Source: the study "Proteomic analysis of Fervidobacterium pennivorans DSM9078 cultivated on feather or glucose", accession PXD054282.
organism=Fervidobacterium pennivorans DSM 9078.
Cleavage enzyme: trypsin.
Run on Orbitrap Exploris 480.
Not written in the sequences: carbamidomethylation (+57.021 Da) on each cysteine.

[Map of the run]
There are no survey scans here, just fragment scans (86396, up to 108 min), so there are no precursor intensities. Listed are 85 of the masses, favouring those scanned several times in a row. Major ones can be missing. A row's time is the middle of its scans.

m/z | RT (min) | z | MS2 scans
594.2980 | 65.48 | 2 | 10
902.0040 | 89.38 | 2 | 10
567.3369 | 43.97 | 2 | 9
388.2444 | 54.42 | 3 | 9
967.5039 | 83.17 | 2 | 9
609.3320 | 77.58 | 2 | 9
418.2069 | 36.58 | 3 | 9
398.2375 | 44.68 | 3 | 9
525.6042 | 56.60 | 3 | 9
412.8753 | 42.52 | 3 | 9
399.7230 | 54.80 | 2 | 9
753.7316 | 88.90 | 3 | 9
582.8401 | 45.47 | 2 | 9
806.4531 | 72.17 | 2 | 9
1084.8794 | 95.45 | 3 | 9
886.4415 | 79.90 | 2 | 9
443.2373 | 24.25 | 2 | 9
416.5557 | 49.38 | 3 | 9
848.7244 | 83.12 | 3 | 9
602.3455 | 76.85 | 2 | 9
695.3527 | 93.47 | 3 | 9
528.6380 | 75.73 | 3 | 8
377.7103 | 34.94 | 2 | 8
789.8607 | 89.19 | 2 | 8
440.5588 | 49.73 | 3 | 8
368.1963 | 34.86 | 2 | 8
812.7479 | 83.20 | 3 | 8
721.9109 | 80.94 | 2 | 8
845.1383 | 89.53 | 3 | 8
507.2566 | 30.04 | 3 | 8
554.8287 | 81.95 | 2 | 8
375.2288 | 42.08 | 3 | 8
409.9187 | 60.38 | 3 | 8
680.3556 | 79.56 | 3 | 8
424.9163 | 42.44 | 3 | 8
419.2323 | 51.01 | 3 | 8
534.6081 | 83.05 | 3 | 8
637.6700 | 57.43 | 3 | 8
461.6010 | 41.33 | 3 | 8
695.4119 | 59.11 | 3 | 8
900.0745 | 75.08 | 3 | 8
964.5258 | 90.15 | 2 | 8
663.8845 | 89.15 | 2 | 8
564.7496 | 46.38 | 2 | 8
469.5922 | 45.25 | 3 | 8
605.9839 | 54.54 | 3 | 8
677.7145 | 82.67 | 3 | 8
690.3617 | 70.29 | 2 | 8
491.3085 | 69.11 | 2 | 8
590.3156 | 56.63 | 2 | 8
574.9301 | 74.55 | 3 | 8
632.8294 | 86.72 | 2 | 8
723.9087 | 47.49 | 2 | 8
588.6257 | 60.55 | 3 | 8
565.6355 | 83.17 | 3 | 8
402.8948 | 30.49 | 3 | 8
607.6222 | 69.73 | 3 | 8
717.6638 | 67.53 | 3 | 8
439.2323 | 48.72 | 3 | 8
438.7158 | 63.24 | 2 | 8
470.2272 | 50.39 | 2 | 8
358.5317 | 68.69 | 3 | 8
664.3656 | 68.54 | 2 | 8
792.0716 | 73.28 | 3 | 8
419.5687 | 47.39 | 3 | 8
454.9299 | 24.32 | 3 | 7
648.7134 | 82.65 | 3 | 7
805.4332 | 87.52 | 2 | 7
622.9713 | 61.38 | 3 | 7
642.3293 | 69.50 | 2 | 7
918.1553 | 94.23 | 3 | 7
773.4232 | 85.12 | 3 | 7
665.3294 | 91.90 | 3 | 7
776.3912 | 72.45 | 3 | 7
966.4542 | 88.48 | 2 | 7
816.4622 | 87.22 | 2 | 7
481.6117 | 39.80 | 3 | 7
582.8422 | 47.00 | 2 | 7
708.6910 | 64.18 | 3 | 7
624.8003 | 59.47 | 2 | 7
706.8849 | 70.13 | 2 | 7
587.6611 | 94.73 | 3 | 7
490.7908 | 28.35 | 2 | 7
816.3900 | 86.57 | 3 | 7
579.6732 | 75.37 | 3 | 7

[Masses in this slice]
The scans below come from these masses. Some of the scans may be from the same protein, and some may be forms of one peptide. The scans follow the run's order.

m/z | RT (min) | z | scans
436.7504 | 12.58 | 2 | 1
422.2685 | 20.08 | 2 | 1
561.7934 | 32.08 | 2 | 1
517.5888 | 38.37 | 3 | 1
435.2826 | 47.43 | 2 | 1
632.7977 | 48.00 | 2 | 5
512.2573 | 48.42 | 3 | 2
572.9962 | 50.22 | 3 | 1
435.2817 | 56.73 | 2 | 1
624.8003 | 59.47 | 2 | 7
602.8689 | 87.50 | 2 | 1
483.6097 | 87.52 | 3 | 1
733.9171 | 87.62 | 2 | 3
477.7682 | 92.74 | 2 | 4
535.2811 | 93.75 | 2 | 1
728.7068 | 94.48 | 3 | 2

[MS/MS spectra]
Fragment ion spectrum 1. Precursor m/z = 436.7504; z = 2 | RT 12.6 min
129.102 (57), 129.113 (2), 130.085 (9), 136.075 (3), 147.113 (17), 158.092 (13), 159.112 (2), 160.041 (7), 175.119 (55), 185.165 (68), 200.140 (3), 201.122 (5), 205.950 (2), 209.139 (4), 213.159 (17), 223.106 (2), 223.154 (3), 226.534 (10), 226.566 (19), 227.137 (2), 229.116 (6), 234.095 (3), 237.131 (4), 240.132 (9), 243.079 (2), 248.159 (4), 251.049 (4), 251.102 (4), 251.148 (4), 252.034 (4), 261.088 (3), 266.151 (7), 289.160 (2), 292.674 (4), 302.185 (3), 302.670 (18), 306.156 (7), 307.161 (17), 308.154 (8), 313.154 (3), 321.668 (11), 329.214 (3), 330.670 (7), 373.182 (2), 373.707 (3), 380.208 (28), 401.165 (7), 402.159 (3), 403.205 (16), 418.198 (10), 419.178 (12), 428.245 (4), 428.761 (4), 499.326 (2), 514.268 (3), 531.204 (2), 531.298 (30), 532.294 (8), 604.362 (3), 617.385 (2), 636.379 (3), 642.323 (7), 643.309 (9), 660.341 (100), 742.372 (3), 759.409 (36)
Peak annotations: y1 (175.119), y2 (289.160), y3 (403.205), y4 (531.298), y4²⁺ (266.151), y5 (660.341), y5²⁺ (330.670), y6 (759.409), y6²⁺ (380.208), b2 (213.159), b5²⁺ (292.674), y1-NH3 (158.092), y4-NH3 (514.268), y5-NH3 (643.309), y5-H2O²⁺ (321.668), b4-NH3²⁺ (227.137), a2 (185.165), internal VE-CO (201.122), internal VE (229.116), R immonium (129.113)
Assignment: IVEKNNR, probability 99%

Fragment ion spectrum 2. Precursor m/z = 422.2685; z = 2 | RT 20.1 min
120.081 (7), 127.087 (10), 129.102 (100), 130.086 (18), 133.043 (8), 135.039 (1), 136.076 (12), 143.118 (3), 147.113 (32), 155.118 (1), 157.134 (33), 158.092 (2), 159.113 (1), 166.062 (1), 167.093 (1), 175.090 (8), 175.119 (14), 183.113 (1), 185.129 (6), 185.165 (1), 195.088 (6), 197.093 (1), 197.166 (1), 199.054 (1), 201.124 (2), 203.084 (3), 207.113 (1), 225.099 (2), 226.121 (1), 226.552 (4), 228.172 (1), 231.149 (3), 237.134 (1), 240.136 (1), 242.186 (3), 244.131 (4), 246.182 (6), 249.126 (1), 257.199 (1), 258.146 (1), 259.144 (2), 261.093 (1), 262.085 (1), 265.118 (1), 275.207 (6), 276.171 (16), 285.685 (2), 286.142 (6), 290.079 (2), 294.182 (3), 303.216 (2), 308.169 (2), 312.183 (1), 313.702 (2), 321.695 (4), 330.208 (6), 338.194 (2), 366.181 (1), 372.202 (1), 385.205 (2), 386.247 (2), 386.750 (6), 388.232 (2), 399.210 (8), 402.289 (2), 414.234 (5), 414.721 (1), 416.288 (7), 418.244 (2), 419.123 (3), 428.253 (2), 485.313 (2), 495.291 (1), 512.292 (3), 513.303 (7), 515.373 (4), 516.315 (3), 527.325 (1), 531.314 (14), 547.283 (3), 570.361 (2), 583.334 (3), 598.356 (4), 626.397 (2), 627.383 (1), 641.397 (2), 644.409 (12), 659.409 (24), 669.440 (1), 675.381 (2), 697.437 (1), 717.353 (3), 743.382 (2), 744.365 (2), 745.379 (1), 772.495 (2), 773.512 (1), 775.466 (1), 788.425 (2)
Peak annotations: y1 (147.113), y2 (246.182), y4 (416.288), y5 (531.314), y6 (659.409), y6²⁺ (330.208), y7 (772.495), y7²⁺ (386.750), b2 (185.129), b4 (428.253), b6 (598.356), y1-H2O (129.102), y1-NH3 (130.086), y2-H2O (228.172), y5-H2O (513.303), y6-H2O (641.397), y6-NH3²⁺ (321.695), a2 (157.134), a6 (570.361), internal DGI (286.142), internal DGIV (385.205), internal LKDG (414.234)
Assignment: ALKDGIVK, probability 99%

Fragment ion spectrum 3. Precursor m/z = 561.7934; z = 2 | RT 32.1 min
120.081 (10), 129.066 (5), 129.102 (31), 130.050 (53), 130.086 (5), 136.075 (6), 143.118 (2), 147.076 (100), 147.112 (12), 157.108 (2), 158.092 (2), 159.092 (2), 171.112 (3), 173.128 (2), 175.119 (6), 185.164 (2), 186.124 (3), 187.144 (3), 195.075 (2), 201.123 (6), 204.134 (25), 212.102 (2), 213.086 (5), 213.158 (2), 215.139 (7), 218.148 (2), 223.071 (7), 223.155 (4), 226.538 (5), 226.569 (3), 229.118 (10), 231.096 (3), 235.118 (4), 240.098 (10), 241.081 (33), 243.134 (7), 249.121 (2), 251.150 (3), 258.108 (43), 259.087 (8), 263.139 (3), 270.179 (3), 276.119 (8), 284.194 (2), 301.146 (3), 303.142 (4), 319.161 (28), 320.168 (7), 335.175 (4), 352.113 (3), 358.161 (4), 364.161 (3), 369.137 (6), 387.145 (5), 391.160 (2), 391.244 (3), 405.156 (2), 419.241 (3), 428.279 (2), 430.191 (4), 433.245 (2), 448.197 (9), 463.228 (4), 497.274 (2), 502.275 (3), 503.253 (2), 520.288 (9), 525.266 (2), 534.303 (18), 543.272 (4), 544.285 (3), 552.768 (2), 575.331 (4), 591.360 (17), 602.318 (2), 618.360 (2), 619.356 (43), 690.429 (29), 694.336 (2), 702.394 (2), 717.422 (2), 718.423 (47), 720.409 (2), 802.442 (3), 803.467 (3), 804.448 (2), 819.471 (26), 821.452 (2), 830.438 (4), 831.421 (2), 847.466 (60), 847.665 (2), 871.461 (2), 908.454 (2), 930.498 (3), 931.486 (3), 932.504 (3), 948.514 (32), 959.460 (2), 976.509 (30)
Peak annotations: y1 (147.076), y2 (276.119), b2 (320.168), b3 (419.241), b4 (520.288), b5 (619.356), b6 (718.423), b7 (847.466), b8 (976.509), y1-H2O (129.066), y1-NH3 (130.050), y2-H2O (258.108), b2-NH3 (303.142), b4-H2O (502.275), b7-NH3 (830.438), a3 (391.244), a5 (591.360), a6 (690.429), a7 (819.471), a8 (948.514), internal VT-CO (173.128), internal VT (201.123), internal VE (229.118), internal YV (263.139), internal VEE (358.161), Y immonium (136.075)
Assignment: RYVTVVEEQ, probability 99%

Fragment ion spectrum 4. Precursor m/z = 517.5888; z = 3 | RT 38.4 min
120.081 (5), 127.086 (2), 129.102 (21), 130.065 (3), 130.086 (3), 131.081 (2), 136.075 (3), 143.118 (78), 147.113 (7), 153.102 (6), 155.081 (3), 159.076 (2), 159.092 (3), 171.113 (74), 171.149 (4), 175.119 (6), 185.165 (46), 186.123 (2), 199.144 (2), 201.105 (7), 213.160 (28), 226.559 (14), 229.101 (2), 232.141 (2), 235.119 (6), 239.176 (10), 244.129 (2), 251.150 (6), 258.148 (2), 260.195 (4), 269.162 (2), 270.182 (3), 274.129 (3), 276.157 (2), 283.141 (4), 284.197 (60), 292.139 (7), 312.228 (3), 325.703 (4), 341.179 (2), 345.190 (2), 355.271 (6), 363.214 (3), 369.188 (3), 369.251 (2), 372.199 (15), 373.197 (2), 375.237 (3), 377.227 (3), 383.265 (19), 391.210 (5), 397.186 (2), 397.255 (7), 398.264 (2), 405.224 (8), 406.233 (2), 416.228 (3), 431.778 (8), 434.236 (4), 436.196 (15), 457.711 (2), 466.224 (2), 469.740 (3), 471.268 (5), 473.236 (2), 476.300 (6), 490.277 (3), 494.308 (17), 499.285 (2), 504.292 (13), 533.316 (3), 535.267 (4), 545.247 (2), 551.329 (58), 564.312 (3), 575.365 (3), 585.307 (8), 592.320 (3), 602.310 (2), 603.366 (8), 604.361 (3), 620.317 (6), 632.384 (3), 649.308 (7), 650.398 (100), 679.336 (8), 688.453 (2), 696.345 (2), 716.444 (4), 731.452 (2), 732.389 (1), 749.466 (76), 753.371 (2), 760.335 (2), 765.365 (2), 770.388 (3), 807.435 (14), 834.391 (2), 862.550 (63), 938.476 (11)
Peak annotations: y1 (175.119), y2 (232.141), y4 (436.196), y5 (535.267), y6 (649.308), y8 (834.391), y9²⁺ (466.224), b2 (159.076), b4 (434.236), b5 (620.317), y4-CH4SO (372.199), y5-CH4SO (471.268), y6-CH4SO (585.307), y7-NH3 (760.335), y8-CH4SO (770.388), y9-NH3²⁺ (457.711), b3-H2O (269.162), b4-H2O (416.228), b5-H2O (602.310), a2 (131.081), a5 (592.320), F immonium (120.081), W immonium (159.092)
Assignment: GTKFWPGQNVGM[Oxidation]GR, probability 90%
Likely interfering peptide: AVIVVGPHLK (2+), giving y1 (147.113), b2 (171.113), y2 (260.195), b3 (284.197), b4 (383.265), y3 (397.255), y4 (494.308), y5 (551.329), y6 (650.398), y7 (749.466), y8 (862.550)

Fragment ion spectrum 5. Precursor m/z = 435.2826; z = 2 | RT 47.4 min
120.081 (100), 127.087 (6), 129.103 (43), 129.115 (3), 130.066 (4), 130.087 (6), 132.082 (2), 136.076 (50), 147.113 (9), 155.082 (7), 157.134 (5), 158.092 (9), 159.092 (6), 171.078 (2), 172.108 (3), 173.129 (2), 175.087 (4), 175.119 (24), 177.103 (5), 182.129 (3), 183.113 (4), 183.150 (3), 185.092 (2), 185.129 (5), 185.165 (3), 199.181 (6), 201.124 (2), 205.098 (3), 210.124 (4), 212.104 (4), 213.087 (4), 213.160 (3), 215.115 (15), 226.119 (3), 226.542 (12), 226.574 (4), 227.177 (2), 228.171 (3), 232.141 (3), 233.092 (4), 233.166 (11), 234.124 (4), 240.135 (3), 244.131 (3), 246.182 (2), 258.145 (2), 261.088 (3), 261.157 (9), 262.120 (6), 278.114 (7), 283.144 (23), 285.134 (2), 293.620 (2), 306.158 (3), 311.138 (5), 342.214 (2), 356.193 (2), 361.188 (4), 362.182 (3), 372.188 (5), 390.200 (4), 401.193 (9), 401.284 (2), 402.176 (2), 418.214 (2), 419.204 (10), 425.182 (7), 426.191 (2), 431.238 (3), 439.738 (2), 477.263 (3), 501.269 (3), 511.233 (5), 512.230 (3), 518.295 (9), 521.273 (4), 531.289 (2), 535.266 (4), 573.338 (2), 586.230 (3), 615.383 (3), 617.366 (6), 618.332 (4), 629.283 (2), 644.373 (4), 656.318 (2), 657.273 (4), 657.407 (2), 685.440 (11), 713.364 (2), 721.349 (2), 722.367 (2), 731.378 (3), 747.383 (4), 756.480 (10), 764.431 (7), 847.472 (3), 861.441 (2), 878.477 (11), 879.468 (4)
Peak annotations: y1 (175.119), y3 (401.284), y6 (685.440), y7 (756.480), b2 (185.129), b4 (356.193), y1-NH3 (158.092), a2 (157.134), R immonium (129.115)
Assignment: IAGNIILR, probability 50%

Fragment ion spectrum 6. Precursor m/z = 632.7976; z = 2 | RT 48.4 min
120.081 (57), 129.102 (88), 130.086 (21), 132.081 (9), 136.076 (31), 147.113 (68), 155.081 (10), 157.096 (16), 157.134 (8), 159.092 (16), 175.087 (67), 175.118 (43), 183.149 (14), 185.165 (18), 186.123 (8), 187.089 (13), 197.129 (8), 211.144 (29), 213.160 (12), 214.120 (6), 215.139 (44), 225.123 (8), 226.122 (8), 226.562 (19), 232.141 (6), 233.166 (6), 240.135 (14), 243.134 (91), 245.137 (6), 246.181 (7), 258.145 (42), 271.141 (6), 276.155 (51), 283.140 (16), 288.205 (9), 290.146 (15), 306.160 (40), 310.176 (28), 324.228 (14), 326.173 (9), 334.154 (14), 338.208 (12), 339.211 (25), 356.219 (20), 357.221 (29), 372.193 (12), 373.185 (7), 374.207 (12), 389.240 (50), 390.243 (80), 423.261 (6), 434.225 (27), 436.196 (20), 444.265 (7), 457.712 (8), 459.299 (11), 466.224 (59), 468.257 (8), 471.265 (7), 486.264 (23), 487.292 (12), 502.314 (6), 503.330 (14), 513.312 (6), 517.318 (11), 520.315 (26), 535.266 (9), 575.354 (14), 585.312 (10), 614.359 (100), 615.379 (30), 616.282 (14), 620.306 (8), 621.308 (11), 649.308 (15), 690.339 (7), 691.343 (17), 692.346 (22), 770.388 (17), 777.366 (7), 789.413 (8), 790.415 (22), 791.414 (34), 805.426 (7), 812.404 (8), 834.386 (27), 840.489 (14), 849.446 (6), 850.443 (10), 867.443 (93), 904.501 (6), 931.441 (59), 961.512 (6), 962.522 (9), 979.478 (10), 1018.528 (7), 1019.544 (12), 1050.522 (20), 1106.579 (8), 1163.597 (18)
Relative to scan 4, the neutral mass is about 286.16 Da lighter. The peaks in common include scan 4's y1, y2, y4, y5, y6, y8 and y9²⁺. Shifted by that mass: scan 4's b5 to 334.154 (b2 here).
Peak annotations: y1 (175.118), y2 (232.141), y4 (436.196), y5 (535.266), y6 (649.308), y7 (777.366), y8 (834.386), y9 (931.441), y9²⁺ (466.224), b2 (334.154), b5 (616.282), y5-CH4SO (471.265), y6-CH4SO (585.312), y8-CH4SO (770.388), y9-CH4SO (867.443), y9-CH4SO²⁺ (434.225), y9-NH3²⁺ (457.712), a2 (306.160), F immonium (120.081), W immonium (159.092)
Assignment: FWPGQNVGM[Oxidation]GR, probability 99%

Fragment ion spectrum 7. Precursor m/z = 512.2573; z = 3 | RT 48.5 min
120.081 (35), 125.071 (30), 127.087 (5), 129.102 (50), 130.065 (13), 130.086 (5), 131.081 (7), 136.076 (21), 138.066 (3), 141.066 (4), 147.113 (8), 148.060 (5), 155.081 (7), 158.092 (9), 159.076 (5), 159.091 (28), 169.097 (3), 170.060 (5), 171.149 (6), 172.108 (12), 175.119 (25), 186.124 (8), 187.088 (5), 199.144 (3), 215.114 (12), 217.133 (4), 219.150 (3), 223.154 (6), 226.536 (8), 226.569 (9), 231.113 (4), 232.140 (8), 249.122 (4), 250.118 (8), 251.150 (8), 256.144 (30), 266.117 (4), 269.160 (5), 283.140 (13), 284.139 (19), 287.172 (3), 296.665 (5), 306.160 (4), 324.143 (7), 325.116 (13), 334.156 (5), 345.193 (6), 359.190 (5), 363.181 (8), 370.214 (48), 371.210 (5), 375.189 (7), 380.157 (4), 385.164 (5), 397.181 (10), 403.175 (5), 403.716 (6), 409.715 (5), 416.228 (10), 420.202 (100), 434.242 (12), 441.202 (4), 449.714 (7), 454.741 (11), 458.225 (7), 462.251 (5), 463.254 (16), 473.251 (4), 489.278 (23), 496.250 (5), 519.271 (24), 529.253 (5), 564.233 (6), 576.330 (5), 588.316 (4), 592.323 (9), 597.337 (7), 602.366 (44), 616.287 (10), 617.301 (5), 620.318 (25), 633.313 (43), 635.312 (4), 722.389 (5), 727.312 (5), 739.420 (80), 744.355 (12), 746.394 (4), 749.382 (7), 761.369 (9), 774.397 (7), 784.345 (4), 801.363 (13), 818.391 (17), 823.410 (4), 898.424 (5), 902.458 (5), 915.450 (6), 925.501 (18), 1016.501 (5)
Compared with scan 4, this peptide measures about 15.99 Da lighter. The peaks in common include that scan's b2, b4, b5, y1 and y2. Shifted by that mass, divided by the ion's charge: scan 4's y4 to 420.202, y5 to 519.271, y6 to 633.313, y8 to 818.391, y9²⁺ to 458.225.
Peak annotations: y1 (175.119), y2 (232.140), y3 (363.181), y4 (420.202), y5 (519.271), y6 (633.313), y7 (761.369), y8 (818.391), y9 (915.450), y9²⁺ (458.225), b2 (159.076), b3 (287.172), b4 (434.242), b5 (620.318), b6²⁺ (359.190), b7 (774.397), b8 (902.458), b9 (1016.501), y1-NH3 (158.092), y2-NH3 (215.114), y4-NH3 (403.175), y6-NH3 (616.287), y7-NH3 (744.355), y8-NH3 (801.363), y9-NH3 (898.424), y9-NH3²⁺ (449.714), b2-H2O (141.066), b3-H2O (269.160), b4-H2O (416.228), a2 (131.081), a5 (592.323), a7 (746.394), internal PGQ (283.140), internal PGQN (397.181), internal KFW (462.251), internal PGQNV (496.250), F immonium (120.081), W immonium (159.091)
Assignment: GTKFWPGQNVGMGR, probability 99%

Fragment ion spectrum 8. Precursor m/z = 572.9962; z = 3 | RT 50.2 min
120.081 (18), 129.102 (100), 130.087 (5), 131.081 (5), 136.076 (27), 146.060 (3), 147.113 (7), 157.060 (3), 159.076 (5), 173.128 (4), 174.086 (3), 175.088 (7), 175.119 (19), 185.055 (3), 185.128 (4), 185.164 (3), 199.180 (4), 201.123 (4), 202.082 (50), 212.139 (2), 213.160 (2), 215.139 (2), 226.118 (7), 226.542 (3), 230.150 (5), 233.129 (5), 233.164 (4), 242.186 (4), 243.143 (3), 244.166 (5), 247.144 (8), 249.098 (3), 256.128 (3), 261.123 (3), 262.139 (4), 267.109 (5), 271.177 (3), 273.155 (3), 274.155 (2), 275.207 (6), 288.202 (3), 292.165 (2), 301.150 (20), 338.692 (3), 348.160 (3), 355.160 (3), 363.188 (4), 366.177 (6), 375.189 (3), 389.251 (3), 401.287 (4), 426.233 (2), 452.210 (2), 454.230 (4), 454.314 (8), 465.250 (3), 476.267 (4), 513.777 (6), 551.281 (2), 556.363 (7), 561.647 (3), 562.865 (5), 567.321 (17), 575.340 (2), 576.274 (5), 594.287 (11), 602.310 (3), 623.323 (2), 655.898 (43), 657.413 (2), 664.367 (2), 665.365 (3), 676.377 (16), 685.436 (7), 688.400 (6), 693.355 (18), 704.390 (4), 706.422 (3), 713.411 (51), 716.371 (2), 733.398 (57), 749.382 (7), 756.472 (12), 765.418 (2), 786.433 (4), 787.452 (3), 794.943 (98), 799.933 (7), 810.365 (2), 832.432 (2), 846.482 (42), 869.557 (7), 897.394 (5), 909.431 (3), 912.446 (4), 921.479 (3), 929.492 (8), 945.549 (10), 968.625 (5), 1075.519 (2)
Peak annotations: y1 (175.119), y2 (288.202), y3 (401.287), y6 (685.436), y7 (756.472), y8 (869.557), y9 (968.625), y10²⁺ (562.865), y12²⁺ (655.898), y13²⁺ (713.411), y14²⁺ (794.943), b2 (292.165), b11²⁺ (602.310), y2-NH3 (271.177), y14-NH3²⁺ (786.433), b2-H2O (274.155), b6-H2O²⁺ (366.177), p-NH3³⁺ (567.321), Y immonium (136.076)
Assignment: KYDGERVIAGNIILR, probability 99%
Likely interfering peptide: SNVLGPQYLR (2+), giving b2 (202.082), b3 (301.150), y5 (676.377), y6 (733.398), y7 (846.482), y8 (945.549)

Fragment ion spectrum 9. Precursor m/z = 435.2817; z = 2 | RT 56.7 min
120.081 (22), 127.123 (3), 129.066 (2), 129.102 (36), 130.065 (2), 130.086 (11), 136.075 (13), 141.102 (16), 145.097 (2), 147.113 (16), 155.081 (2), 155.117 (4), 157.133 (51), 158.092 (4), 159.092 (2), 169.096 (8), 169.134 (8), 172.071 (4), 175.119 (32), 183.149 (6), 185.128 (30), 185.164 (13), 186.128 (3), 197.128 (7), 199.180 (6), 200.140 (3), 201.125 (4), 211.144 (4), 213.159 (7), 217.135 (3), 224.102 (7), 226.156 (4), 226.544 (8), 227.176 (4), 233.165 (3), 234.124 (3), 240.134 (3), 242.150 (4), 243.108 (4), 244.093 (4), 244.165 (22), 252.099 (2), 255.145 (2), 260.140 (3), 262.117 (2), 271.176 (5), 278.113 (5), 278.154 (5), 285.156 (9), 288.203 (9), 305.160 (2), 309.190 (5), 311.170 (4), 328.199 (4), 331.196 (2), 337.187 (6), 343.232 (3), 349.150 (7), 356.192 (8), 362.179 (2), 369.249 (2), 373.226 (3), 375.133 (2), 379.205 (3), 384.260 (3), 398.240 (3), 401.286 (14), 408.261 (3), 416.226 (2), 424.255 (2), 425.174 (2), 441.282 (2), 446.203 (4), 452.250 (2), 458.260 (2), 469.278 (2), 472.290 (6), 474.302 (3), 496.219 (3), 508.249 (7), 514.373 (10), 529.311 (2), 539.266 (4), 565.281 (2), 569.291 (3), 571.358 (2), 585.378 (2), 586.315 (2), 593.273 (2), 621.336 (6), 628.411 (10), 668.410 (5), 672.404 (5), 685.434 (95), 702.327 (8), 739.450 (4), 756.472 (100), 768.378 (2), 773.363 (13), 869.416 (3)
Against scan 8, the neutral mass is about 847.42 Da lighter. Recurring here: scan 8's y1, y2, y3, y6 and y7.
Peak annotations: y1 (175.119), y2 (288.203), y3 (401.286), y4 (514.373), y5 (628.411), y6 (685.434), y7 (756.472), b2 (185.128), b3 (242.150), b4 (356.192), b5 (469.278), y1-NH3 (158.092), y2-NH3 (271.176), y3-NH3 (384.260), y6-NH3 (668.410), y7-NH3 (739.450), b5-NH3 (452.250), a2 (157.133), a4 (328.199), a5 (441.282), internal AG (129.066), internal GN (172.071), internal II-CO (199.180), internal II (227.176), internal AGN (243.108), internal GNI (285.156), internal GNII (398.240)
Assignment: IAGNIILR, probability 99%

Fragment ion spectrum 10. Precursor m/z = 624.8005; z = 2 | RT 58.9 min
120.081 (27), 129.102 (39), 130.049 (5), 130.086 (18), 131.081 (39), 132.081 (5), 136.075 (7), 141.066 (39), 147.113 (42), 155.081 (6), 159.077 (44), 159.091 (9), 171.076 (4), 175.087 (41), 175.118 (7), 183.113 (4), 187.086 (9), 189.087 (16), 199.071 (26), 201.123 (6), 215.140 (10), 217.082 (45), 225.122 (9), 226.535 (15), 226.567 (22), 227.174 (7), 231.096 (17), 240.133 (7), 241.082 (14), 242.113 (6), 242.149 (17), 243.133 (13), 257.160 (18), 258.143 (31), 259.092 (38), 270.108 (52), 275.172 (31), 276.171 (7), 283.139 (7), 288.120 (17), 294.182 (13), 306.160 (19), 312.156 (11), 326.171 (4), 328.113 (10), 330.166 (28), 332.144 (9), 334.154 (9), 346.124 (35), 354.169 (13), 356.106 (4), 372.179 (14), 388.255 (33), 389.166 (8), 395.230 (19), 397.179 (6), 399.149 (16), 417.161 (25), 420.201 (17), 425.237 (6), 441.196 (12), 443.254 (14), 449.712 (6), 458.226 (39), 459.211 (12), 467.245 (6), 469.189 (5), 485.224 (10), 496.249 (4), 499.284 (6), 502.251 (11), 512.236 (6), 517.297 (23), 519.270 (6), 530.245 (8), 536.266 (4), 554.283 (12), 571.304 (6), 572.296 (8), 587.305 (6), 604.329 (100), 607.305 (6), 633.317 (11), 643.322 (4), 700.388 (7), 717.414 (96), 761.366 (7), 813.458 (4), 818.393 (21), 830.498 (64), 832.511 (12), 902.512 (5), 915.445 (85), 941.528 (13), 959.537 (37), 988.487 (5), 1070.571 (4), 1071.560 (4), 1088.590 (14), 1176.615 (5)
Relative to scan 6, this peptide measures about 15.99 Da lighter. Recurring here: scan 6's b2 and y1. Shifted by that mass: that scan's y4 to 420.201, y5 to 519.270, y6 to 633.317, y7 to 761.366, y8 to 818.393.
Peak annotations: y1 (175.118), y4 (420.201), y5 (519.270), y6 (633.317), y7 (761.366), y8 (818.393), y9 (915.445), y9²⁺ (458.226), b2 (334.154), y9-NH3²⁺ (449.712), a2 (306.160), F immonium (120.081), W immonium (159.091)
Assignment: FWPGQNVGMGR, probability 99%
Likely interfering peptide: ASEELLSELQK (2+), giving y1 (147.113), b2 (159.077), y2 (275.172), b3 (288.120), y3 (388.255), b4 (417.161), y4 (517.297), b5 (530.245), y5 (604.329), y6 (717.414), y7 (830.498), y8 (959.537)

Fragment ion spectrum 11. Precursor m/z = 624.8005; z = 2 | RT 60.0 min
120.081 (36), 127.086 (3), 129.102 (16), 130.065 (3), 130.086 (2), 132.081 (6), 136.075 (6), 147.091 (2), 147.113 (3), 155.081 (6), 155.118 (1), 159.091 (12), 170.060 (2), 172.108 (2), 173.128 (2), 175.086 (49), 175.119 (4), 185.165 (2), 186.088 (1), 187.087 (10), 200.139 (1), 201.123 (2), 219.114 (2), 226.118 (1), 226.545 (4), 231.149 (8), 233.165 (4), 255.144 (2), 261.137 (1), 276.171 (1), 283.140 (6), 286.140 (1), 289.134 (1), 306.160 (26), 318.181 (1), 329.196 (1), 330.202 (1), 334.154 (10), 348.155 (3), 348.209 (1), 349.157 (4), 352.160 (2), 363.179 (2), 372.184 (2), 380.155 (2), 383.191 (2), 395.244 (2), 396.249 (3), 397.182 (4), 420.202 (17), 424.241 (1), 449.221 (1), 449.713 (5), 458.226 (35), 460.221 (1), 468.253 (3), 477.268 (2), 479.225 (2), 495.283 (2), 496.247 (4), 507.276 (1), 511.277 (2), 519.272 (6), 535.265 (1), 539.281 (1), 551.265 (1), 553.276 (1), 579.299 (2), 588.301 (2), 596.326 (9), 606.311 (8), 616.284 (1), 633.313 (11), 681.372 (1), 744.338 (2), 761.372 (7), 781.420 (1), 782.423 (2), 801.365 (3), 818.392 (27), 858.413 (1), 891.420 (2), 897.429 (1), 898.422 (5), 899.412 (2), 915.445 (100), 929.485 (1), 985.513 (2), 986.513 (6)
Same precursor as scan 10. Recurring here: that scan's y1, y4, y5, y6, y7, y8, y9 and y9²⁺.
Peak annotations: y1 (175.119), y3 (363.179), y4 (420.202), y5 (519.272), y6 (633.313), y7 (761.372), y8 (818.392), y9 (915.445), y9²⁺ (458.226), y10²⁺ (551.265), b2 (334.154), b5 (616.284), y7-NH3 (744.338), y8-NH3 (801.365), y9-NH3 (898.422), y9-NH3²⁺ (449.713), a2 (306.160), internal PG-CO (127.086), internal PG (155.081), internal GQ (186.088), internal PGQ (283.140), internal PGQN (397.182), F immonium (120.081), W immonium (159.091)
Assignment: FWPGQNVGMGR, probability 99%

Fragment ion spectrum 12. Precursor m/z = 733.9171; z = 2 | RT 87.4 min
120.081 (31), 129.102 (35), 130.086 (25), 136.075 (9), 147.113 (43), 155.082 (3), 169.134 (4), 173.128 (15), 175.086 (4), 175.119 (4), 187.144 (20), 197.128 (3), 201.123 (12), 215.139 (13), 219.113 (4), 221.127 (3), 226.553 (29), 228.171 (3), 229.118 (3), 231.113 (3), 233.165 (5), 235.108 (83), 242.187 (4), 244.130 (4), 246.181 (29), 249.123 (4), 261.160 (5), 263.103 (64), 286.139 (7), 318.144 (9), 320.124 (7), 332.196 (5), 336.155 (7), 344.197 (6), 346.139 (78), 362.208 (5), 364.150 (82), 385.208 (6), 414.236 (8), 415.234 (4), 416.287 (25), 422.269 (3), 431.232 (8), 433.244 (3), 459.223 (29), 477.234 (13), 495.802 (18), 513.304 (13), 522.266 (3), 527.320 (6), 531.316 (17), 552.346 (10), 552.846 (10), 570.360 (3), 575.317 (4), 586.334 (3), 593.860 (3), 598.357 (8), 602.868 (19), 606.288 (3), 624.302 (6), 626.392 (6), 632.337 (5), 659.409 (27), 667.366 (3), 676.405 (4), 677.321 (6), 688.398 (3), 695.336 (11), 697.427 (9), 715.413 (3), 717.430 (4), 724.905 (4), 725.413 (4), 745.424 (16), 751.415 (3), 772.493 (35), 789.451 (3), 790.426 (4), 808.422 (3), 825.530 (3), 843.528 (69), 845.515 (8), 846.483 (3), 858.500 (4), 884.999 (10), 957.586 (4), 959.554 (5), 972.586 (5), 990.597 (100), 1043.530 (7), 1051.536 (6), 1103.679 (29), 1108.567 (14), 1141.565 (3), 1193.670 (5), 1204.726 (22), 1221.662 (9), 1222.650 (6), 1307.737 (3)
Against scan 2, this peptide measures about 623.30 Da heavier. Recurring here: that scan's y1, y2, y4, y5, y6 and y7. Moved by the same mass: scan 2's b2 to 808.422 (b7 here), b4 to 1051.536 (b9 here).
Peak annotations: y1 (147.113), y2 (246.181), y4 (416.287), y5 (531.316), y6 (659.409), y7 (772.493), y8 (843.528), y8²⁺ (422.269), y9 (990.597), y9²⁺ (495.802), y10 (1103.679), y10²⁺ (552.346), y11 (1204.726), y11²⁺ (602.868), y12²⁺ (676.405), b2 (263.103), b3 (364.150), b4 (477.234), b5 (624.302), b6 (695.336), b7 (808.422), b9 (1051.536), b10 (1108.567), y1-H2O (129.102), y1-NH3 (130.086), y2-H2O (228.171), y5-H2O (513.304), y9-H2O (972.586), y11-H2O²⁺ (593.860), b3-H2O (346.139), b4-H2O (459.223), b5-H2O (606.288), a2 (235.108), a3 (336.155), p-H2O²⁺ (724.905), internal TL-CO (187.144), internal TL-H2O (197.128), internal TL (215.139), internal FA (219.113), internal FT-CO (221.127), internal FT-H2O (231.113), internal LF-CO (233.165), internal LK (242.187), internal KD (244.130), internal FT (249.123), internal LF (261.160), internal DGI (286.139), internal LFA (332.196), internal FTL-H2O (344.197), internal FTL (362.208), internal DGIV (385.208), internal LKDG (414.236), internal TLFA (433.244), F immonium (120.081), y10²⁺+i (552.846), p-H2O²⁺+i (725.413)
Assignment: DFTLFALKDGIVK, probability 99%

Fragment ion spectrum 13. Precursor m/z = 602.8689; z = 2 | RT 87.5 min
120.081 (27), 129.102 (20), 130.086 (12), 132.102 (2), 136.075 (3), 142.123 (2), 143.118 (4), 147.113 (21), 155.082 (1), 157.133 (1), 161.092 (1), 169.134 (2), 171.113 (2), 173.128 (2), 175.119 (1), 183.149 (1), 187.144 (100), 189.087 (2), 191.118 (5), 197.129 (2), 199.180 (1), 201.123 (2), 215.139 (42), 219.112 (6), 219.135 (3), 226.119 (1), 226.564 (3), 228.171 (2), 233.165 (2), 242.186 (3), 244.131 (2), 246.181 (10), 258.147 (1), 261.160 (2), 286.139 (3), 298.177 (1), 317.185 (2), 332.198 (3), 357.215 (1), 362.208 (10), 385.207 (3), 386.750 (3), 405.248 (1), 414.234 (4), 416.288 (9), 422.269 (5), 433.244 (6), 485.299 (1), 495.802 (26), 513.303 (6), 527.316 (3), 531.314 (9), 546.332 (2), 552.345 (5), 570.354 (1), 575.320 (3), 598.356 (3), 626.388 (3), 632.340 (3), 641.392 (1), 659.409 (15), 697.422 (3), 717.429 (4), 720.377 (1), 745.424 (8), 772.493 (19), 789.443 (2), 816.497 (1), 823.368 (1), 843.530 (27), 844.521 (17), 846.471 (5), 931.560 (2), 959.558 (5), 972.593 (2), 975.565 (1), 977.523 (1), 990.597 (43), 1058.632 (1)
Against scan 12, this peptide measures about 262.10 Da lighter. Shared peaks include that scan's y5, y6, y7, y8, y8²⁺, y9, y9²⁺ and y10²⁺. Moved by the same mass: scan 12's b4 to 215.139 (b2 here), b5 to 362.208 (b3 here), b6 to 433.244 (b4 here), b7 to 546.332 (b5 here), b9 to 789.443 (b7 here).
Peak annotations: y1 (147.113), y2 (246.181), y4 (416.288), y5 (531.314), y6 (659.409), y7 (772.493), y7²⁺ (386.750), y8 (843.530), y8²⁺ (422.269), y9 (990.597), y9²⁺ (495.802), y10²⁺ (552.345), b2 (215.139), b3 (362.208), b4 (433.244), b5 (546.332), b7 (789.443), b8 (846.471), b9 (959.558), b10 (1058.632), y1-H2O (129.102), y1-NH3 (130.086), y2-H2O (228.171), y5-H2O (513.303), y6-H2O (641.392), y9-H2O (972.593), b2-H2O (197.129), a2 (187.144), a4 (405.248), a9 (931.560), internal GI-CO (143.118), internal GI (171.113), internal FA-CO (191.118), internal FA (219.112), internal LF-CO (233.165), internal LK (242.186), internal KD (244.131), internal LF (261.160), internal DGI (286.139), internal LFA (332.198), internal LKD (357.215), internal DGIV (385.207), internal LKDG (414.234), F immonium (120.081)
Assignment: TLFALKDGIVK, probability 99%

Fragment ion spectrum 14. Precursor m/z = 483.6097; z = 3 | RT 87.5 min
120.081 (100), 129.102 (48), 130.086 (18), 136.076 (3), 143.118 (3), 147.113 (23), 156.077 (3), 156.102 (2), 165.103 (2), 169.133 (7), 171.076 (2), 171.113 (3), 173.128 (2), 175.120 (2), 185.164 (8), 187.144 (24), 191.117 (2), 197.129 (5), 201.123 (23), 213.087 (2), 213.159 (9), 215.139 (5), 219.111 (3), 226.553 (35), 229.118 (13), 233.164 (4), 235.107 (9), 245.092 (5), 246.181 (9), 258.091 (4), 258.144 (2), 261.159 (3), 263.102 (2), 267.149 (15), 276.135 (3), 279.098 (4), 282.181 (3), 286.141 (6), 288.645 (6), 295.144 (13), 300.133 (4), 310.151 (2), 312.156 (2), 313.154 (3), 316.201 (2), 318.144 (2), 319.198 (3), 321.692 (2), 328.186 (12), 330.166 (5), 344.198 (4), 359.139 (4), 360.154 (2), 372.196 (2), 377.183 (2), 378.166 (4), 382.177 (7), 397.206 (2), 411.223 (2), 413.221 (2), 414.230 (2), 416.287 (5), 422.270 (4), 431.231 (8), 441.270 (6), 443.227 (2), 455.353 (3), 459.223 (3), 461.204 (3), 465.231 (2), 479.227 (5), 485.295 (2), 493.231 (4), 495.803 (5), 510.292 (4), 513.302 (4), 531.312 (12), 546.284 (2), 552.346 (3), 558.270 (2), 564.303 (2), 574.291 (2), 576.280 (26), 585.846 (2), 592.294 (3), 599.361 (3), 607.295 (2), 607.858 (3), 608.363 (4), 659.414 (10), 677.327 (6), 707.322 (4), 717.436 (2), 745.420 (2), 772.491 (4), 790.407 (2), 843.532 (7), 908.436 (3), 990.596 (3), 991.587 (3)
Relative to scan 12, the neutral mass is about 18.01 Da lighter. Recurring here: scan 12's y5, y6, y7, y8, y8²⁺, y9, y9²⁺ and y10²⁺. Moved by the same mass: scan 12's b4 to 459.223, b6 to 677.327, b7 to 790.407.
Peak annotations: y1 (147.113), y2 (246.181), y4 (416.287), y5 (531.312), y6 (659.414), y7 (772.491), y8 (843.532), y8²⁺ (422.270), y9 (990.596), y9²⁺ (495.803), y10²⁺ (552.346), b2 (263.102), b4 (459.223), b6 (677.327), b7 (790.407), y1-H2O (129.102), y1-NH3 (130.086), y5-H2O (513.302), y6-NH3²⁺ (321.692), b2-H2O (245.092), a2 (235.107), a3 (318.144), a4 (431.231), internal DGI (286.141), internal FT[Dehydrated]L (344.198), F immonium (120.081)
Assignment: DFT[Dehydrated]LFALKDGIVK, probability 55% or D[Dehydrated]FTLFALKDGIVK, probability 35%
Same sequence; the site is what is uncertain.

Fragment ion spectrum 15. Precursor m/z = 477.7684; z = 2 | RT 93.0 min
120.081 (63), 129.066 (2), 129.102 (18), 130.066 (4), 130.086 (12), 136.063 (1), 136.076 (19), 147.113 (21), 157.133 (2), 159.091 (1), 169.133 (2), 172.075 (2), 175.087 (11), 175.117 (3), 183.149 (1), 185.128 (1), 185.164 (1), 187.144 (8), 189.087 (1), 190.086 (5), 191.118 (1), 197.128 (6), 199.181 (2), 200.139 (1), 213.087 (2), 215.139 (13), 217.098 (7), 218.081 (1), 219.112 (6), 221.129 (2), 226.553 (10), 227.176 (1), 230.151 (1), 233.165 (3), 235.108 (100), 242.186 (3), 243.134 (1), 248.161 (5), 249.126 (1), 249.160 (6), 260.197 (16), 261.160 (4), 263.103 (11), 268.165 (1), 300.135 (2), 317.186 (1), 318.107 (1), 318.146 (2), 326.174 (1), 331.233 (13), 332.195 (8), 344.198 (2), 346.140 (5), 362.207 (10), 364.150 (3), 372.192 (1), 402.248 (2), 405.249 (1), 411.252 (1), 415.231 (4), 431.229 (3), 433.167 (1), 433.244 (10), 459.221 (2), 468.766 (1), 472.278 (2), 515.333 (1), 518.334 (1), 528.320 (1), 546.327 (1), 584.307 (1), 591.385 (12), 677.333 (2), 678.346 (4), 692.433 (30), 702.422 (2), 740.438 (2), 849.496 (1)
Relative to scan 12, the neutral mass is about 512.30 Da lighter. Recurring here: scan 12's b2, b3 and y1. Shifted by that mass: that scan's y7 to 260.197 (y2 here), y8 to 331.233 (y3 here), y10 to 591.385 (y5 here), y11 to 692.433 (y6 here).
Peak annotations: y1 (147.113), y2 (260.197), y3 (331.233), y5 (591.385), y6 (692.433), b2 (263.103), b3 (364.150), y1-H2O (129.102), y1-NH3 (130.086), y2-H2O (242.186), y7-H2O²⁺ (411.252), b3-H2O (346.140), b4-H2O (459.221), b6-H2O (677.333), a2 (235.108), p-H2O²⁺ (468.766), internal AL-CO (157.133), internal AL (185.128), internal TL-CO (187.144), internal FA-CO (191.118), internal TL-H2O (197.128), internal TL (215.139), internal FA (219.112), internal FT-CO (221.129), internal LF-CO (233.165), internal FT (249.126), internal LF (261.160), internal LFA (332.195), internal FTL-H2O (344.198), internal FTL (362.207), internal TLFA (433.244), F immonium (120.081)
Assignment: DFTLFALK, probability 98%

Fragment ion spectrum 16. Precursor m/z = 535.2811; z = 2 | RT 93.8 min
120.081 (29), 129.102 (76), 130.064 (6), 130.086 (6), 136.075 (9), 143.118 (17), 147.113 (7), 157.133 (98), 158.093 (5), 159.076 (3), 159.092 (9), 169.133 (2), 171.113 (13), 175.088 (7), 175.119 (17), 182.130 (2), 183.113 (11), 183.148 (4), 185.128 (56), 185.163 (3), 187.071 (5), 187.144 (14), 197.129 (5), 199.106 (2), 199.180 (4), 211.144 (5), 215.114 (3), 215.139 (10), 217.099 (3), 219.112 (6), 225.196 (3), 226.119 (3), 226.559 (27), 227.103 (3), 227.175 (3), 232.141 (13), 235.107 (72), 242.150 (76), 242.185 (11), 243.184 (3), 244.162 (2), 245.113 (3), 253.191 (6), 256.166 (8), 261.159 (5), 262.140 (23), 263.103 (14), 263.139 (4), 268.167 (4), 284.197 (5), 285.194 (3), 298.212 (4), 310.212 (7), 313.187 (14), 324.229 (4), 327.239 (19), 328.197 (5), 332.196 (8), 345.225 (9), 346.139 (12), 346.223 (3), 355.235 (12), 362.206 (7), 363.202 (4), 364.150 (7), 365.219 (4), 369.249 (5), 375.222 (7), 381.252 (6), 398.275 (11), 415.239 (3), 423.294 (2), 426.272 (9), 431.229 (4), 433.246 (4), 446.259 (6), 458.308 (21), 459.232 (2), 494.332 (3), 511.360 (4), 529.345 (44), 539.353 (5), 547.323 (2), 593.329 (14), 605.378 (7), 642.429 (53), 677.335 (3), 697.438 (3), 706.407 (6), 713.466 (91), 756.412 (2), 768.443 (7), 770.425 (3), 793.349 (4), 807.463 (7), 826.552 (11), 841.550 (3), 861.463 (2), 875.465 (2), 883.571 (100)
Against scan 15, this peptide measures about 115.03 Da heavier. The peaks in common include that scan's b2 and b3. Shifted by that mass: that scan's y1 to 262.140 (y2 here), y2 to 375.222 (y3 here), y3 to 446.259 (y4 here), y5 to 706.407 (y6 here), y6 to 807.463 (y7 here).
Peak annotations: y2 (262.140), y3 (375.222), y4 (446.259), y5 (593.329), y6 (706.407), y7 (807.463), b2 (263.103), b3 (364.150), y2-NH3 (245.113), b3-H2O (346.139), b4-H2O (459.232), b6-H2O (677.335), a2 (235.107), F immonium (120.081)
Assignment: DFTLFALKD, probability 90%

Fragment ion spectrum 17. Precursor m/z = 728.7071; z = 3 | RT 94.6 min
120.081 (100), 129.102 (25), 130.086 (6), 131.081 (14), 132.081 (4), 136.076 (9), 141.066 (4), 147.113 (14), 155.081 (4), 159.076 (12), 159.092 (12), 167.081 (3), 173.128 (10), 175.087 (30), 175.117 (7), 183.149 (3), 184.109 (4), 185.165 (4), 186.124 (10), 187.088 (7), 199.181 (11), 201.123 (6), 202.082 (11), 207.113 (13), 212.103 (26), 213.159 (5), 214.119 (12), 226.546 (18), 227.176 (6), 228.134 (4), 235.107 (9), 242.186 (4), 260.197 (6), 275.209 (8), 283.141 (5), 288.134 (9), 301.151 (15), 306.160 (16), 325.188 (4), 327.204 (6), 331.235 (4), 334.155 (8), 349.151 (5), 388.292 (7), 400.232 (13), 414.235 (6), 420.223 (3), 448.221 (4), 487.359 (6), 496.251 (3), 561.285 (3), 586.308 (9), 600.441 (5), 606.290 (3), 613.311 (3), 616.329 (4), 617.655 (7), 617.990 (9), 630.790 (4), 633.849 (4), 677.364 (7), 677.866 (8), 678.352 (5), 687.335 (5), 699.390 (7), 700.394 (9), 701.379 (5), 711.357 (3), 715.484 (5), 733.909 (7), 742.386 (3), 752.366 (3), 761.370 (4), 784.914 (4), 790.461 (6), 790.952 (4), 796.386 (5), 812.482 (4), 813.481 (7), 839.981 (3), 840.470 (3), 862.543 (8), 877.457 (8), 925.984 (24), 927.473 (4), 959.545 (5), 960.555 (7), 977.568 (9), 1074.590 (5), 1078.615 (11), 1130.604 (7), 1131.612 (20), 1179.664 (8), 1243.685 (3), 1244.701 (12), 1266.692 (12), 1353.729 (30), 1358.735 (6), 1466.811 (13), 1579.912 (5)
Relative to scan 15, this peptide measures about 1229.58 Da heavier. Shared peaks include that scan's y1, y2 and y3.
Peak annotations: y1 (147.113), y2 (260.197), y3 (331.235), y14²⁺ (784.914), y16²⁺ (877.457), y17²⁺ (925.984), y17³⁺ (617.655), b2 (334.155), y1-H2O (129.102), y1-NH3 (130.086), y2-H2O (242.186), a2 (306.160), internal PGQ (283.141), internal PGQNV (496.251), F immonium (120.081), W immonium (159.092), y17³⁺+i (617.990)
Assignment: FWPGQNVGMGRDFTLFALK, probability 90%
Likely interfering peptide: ASFSNVLLSSTTDFDIVIKK (3+), giving b2 (159.076), y2 (275.209), y3 (388.292), y4 (487.359), y5 (600.441), b6 (606.290), y7 (862.543), y8 (977.568), y9 (1078.615), y10 (1179.664), y11 (1266.692), y12 (1353.729), y13 (1466.811)

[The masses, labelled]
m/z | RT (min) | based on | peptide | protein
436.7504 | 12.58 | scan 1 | IVEKNNR | Large ribosomal subunit protein bL27 (H9U9R2)
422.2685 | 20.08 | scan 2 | ALKDGIVK | Large ribosomal subunit protein bL27 (H9U9R2)
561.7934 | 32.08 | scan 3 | RYVTVVEEQ | Large ribosomal subunit protein bL27 (H9U9R2)
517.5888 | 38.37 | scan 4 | GTKFWPGQNVGM[Oxidation]GR | Large ribosomal subunit protein bL27 (H9U9R2)
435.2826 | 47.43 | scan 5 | IAGNIILR (uncertain) | Large ribosomal subunit protein bL27 (H9U9R2), if the peptide is right
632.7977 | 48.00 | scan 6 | FWPGQNVGM[Oxidation]GR | Large ribosomal subunit protein bL27 (H9U9R2)
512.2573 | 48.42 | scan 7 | GTKFWPGQNVGMGR | Large ribosomal subunit protein bL27 (H9U9R2)
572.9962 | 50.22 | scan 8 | KYDGERVIAGNIILR | Large ribosomal subunit protein bL27 (H9U9R2)
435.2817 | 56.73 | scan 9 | IAGNIILR | Large ribosomal subunit protein bL27 (H9U9R2)
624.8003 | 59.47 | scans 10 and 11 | FWPGQNVGMGR | Large ribosomal subunit protein bL27 (H9U9R2)
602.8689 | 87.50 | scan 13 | TLFALKDGIVK | Large ribosomal subunit protein bL27 (H9U9R2)
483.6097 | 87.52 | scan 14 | DFT[Dehydrated]LFALKDGIVK (site uncertain) | Large ribosomal subunit protein bL27 (H9U9R2)
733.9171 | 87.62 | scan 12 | DFTLFALKDGIVK | Large ribosomal subunit protein bL27 (H9U9R2)
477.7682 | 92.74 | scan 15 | DFTLFALK | Large ribosomal subunit protein bL27 (H9U9R2)
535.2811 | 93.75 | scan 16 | DFTLFALKD | Large ribosomal subunit protein bL27 (H9U9R2)
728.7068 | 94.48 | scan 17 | FWPGQNVGMGRDFTLFALK | Large ribosomal subunit protein bL27 (H9U9R2)

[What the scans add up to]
- Scans 1, 2, 3, 4, 6, 7, 8, 9, 10, 11, 12, 13, 14, 15, 16 and 17: 12 peptides of Large ribosomal subunit protein bL27 (Ferpe_0093, H9U9R2). These scans cover residues 31-45 and 48-90 of its 90 residues. Scan 5 may belong here too.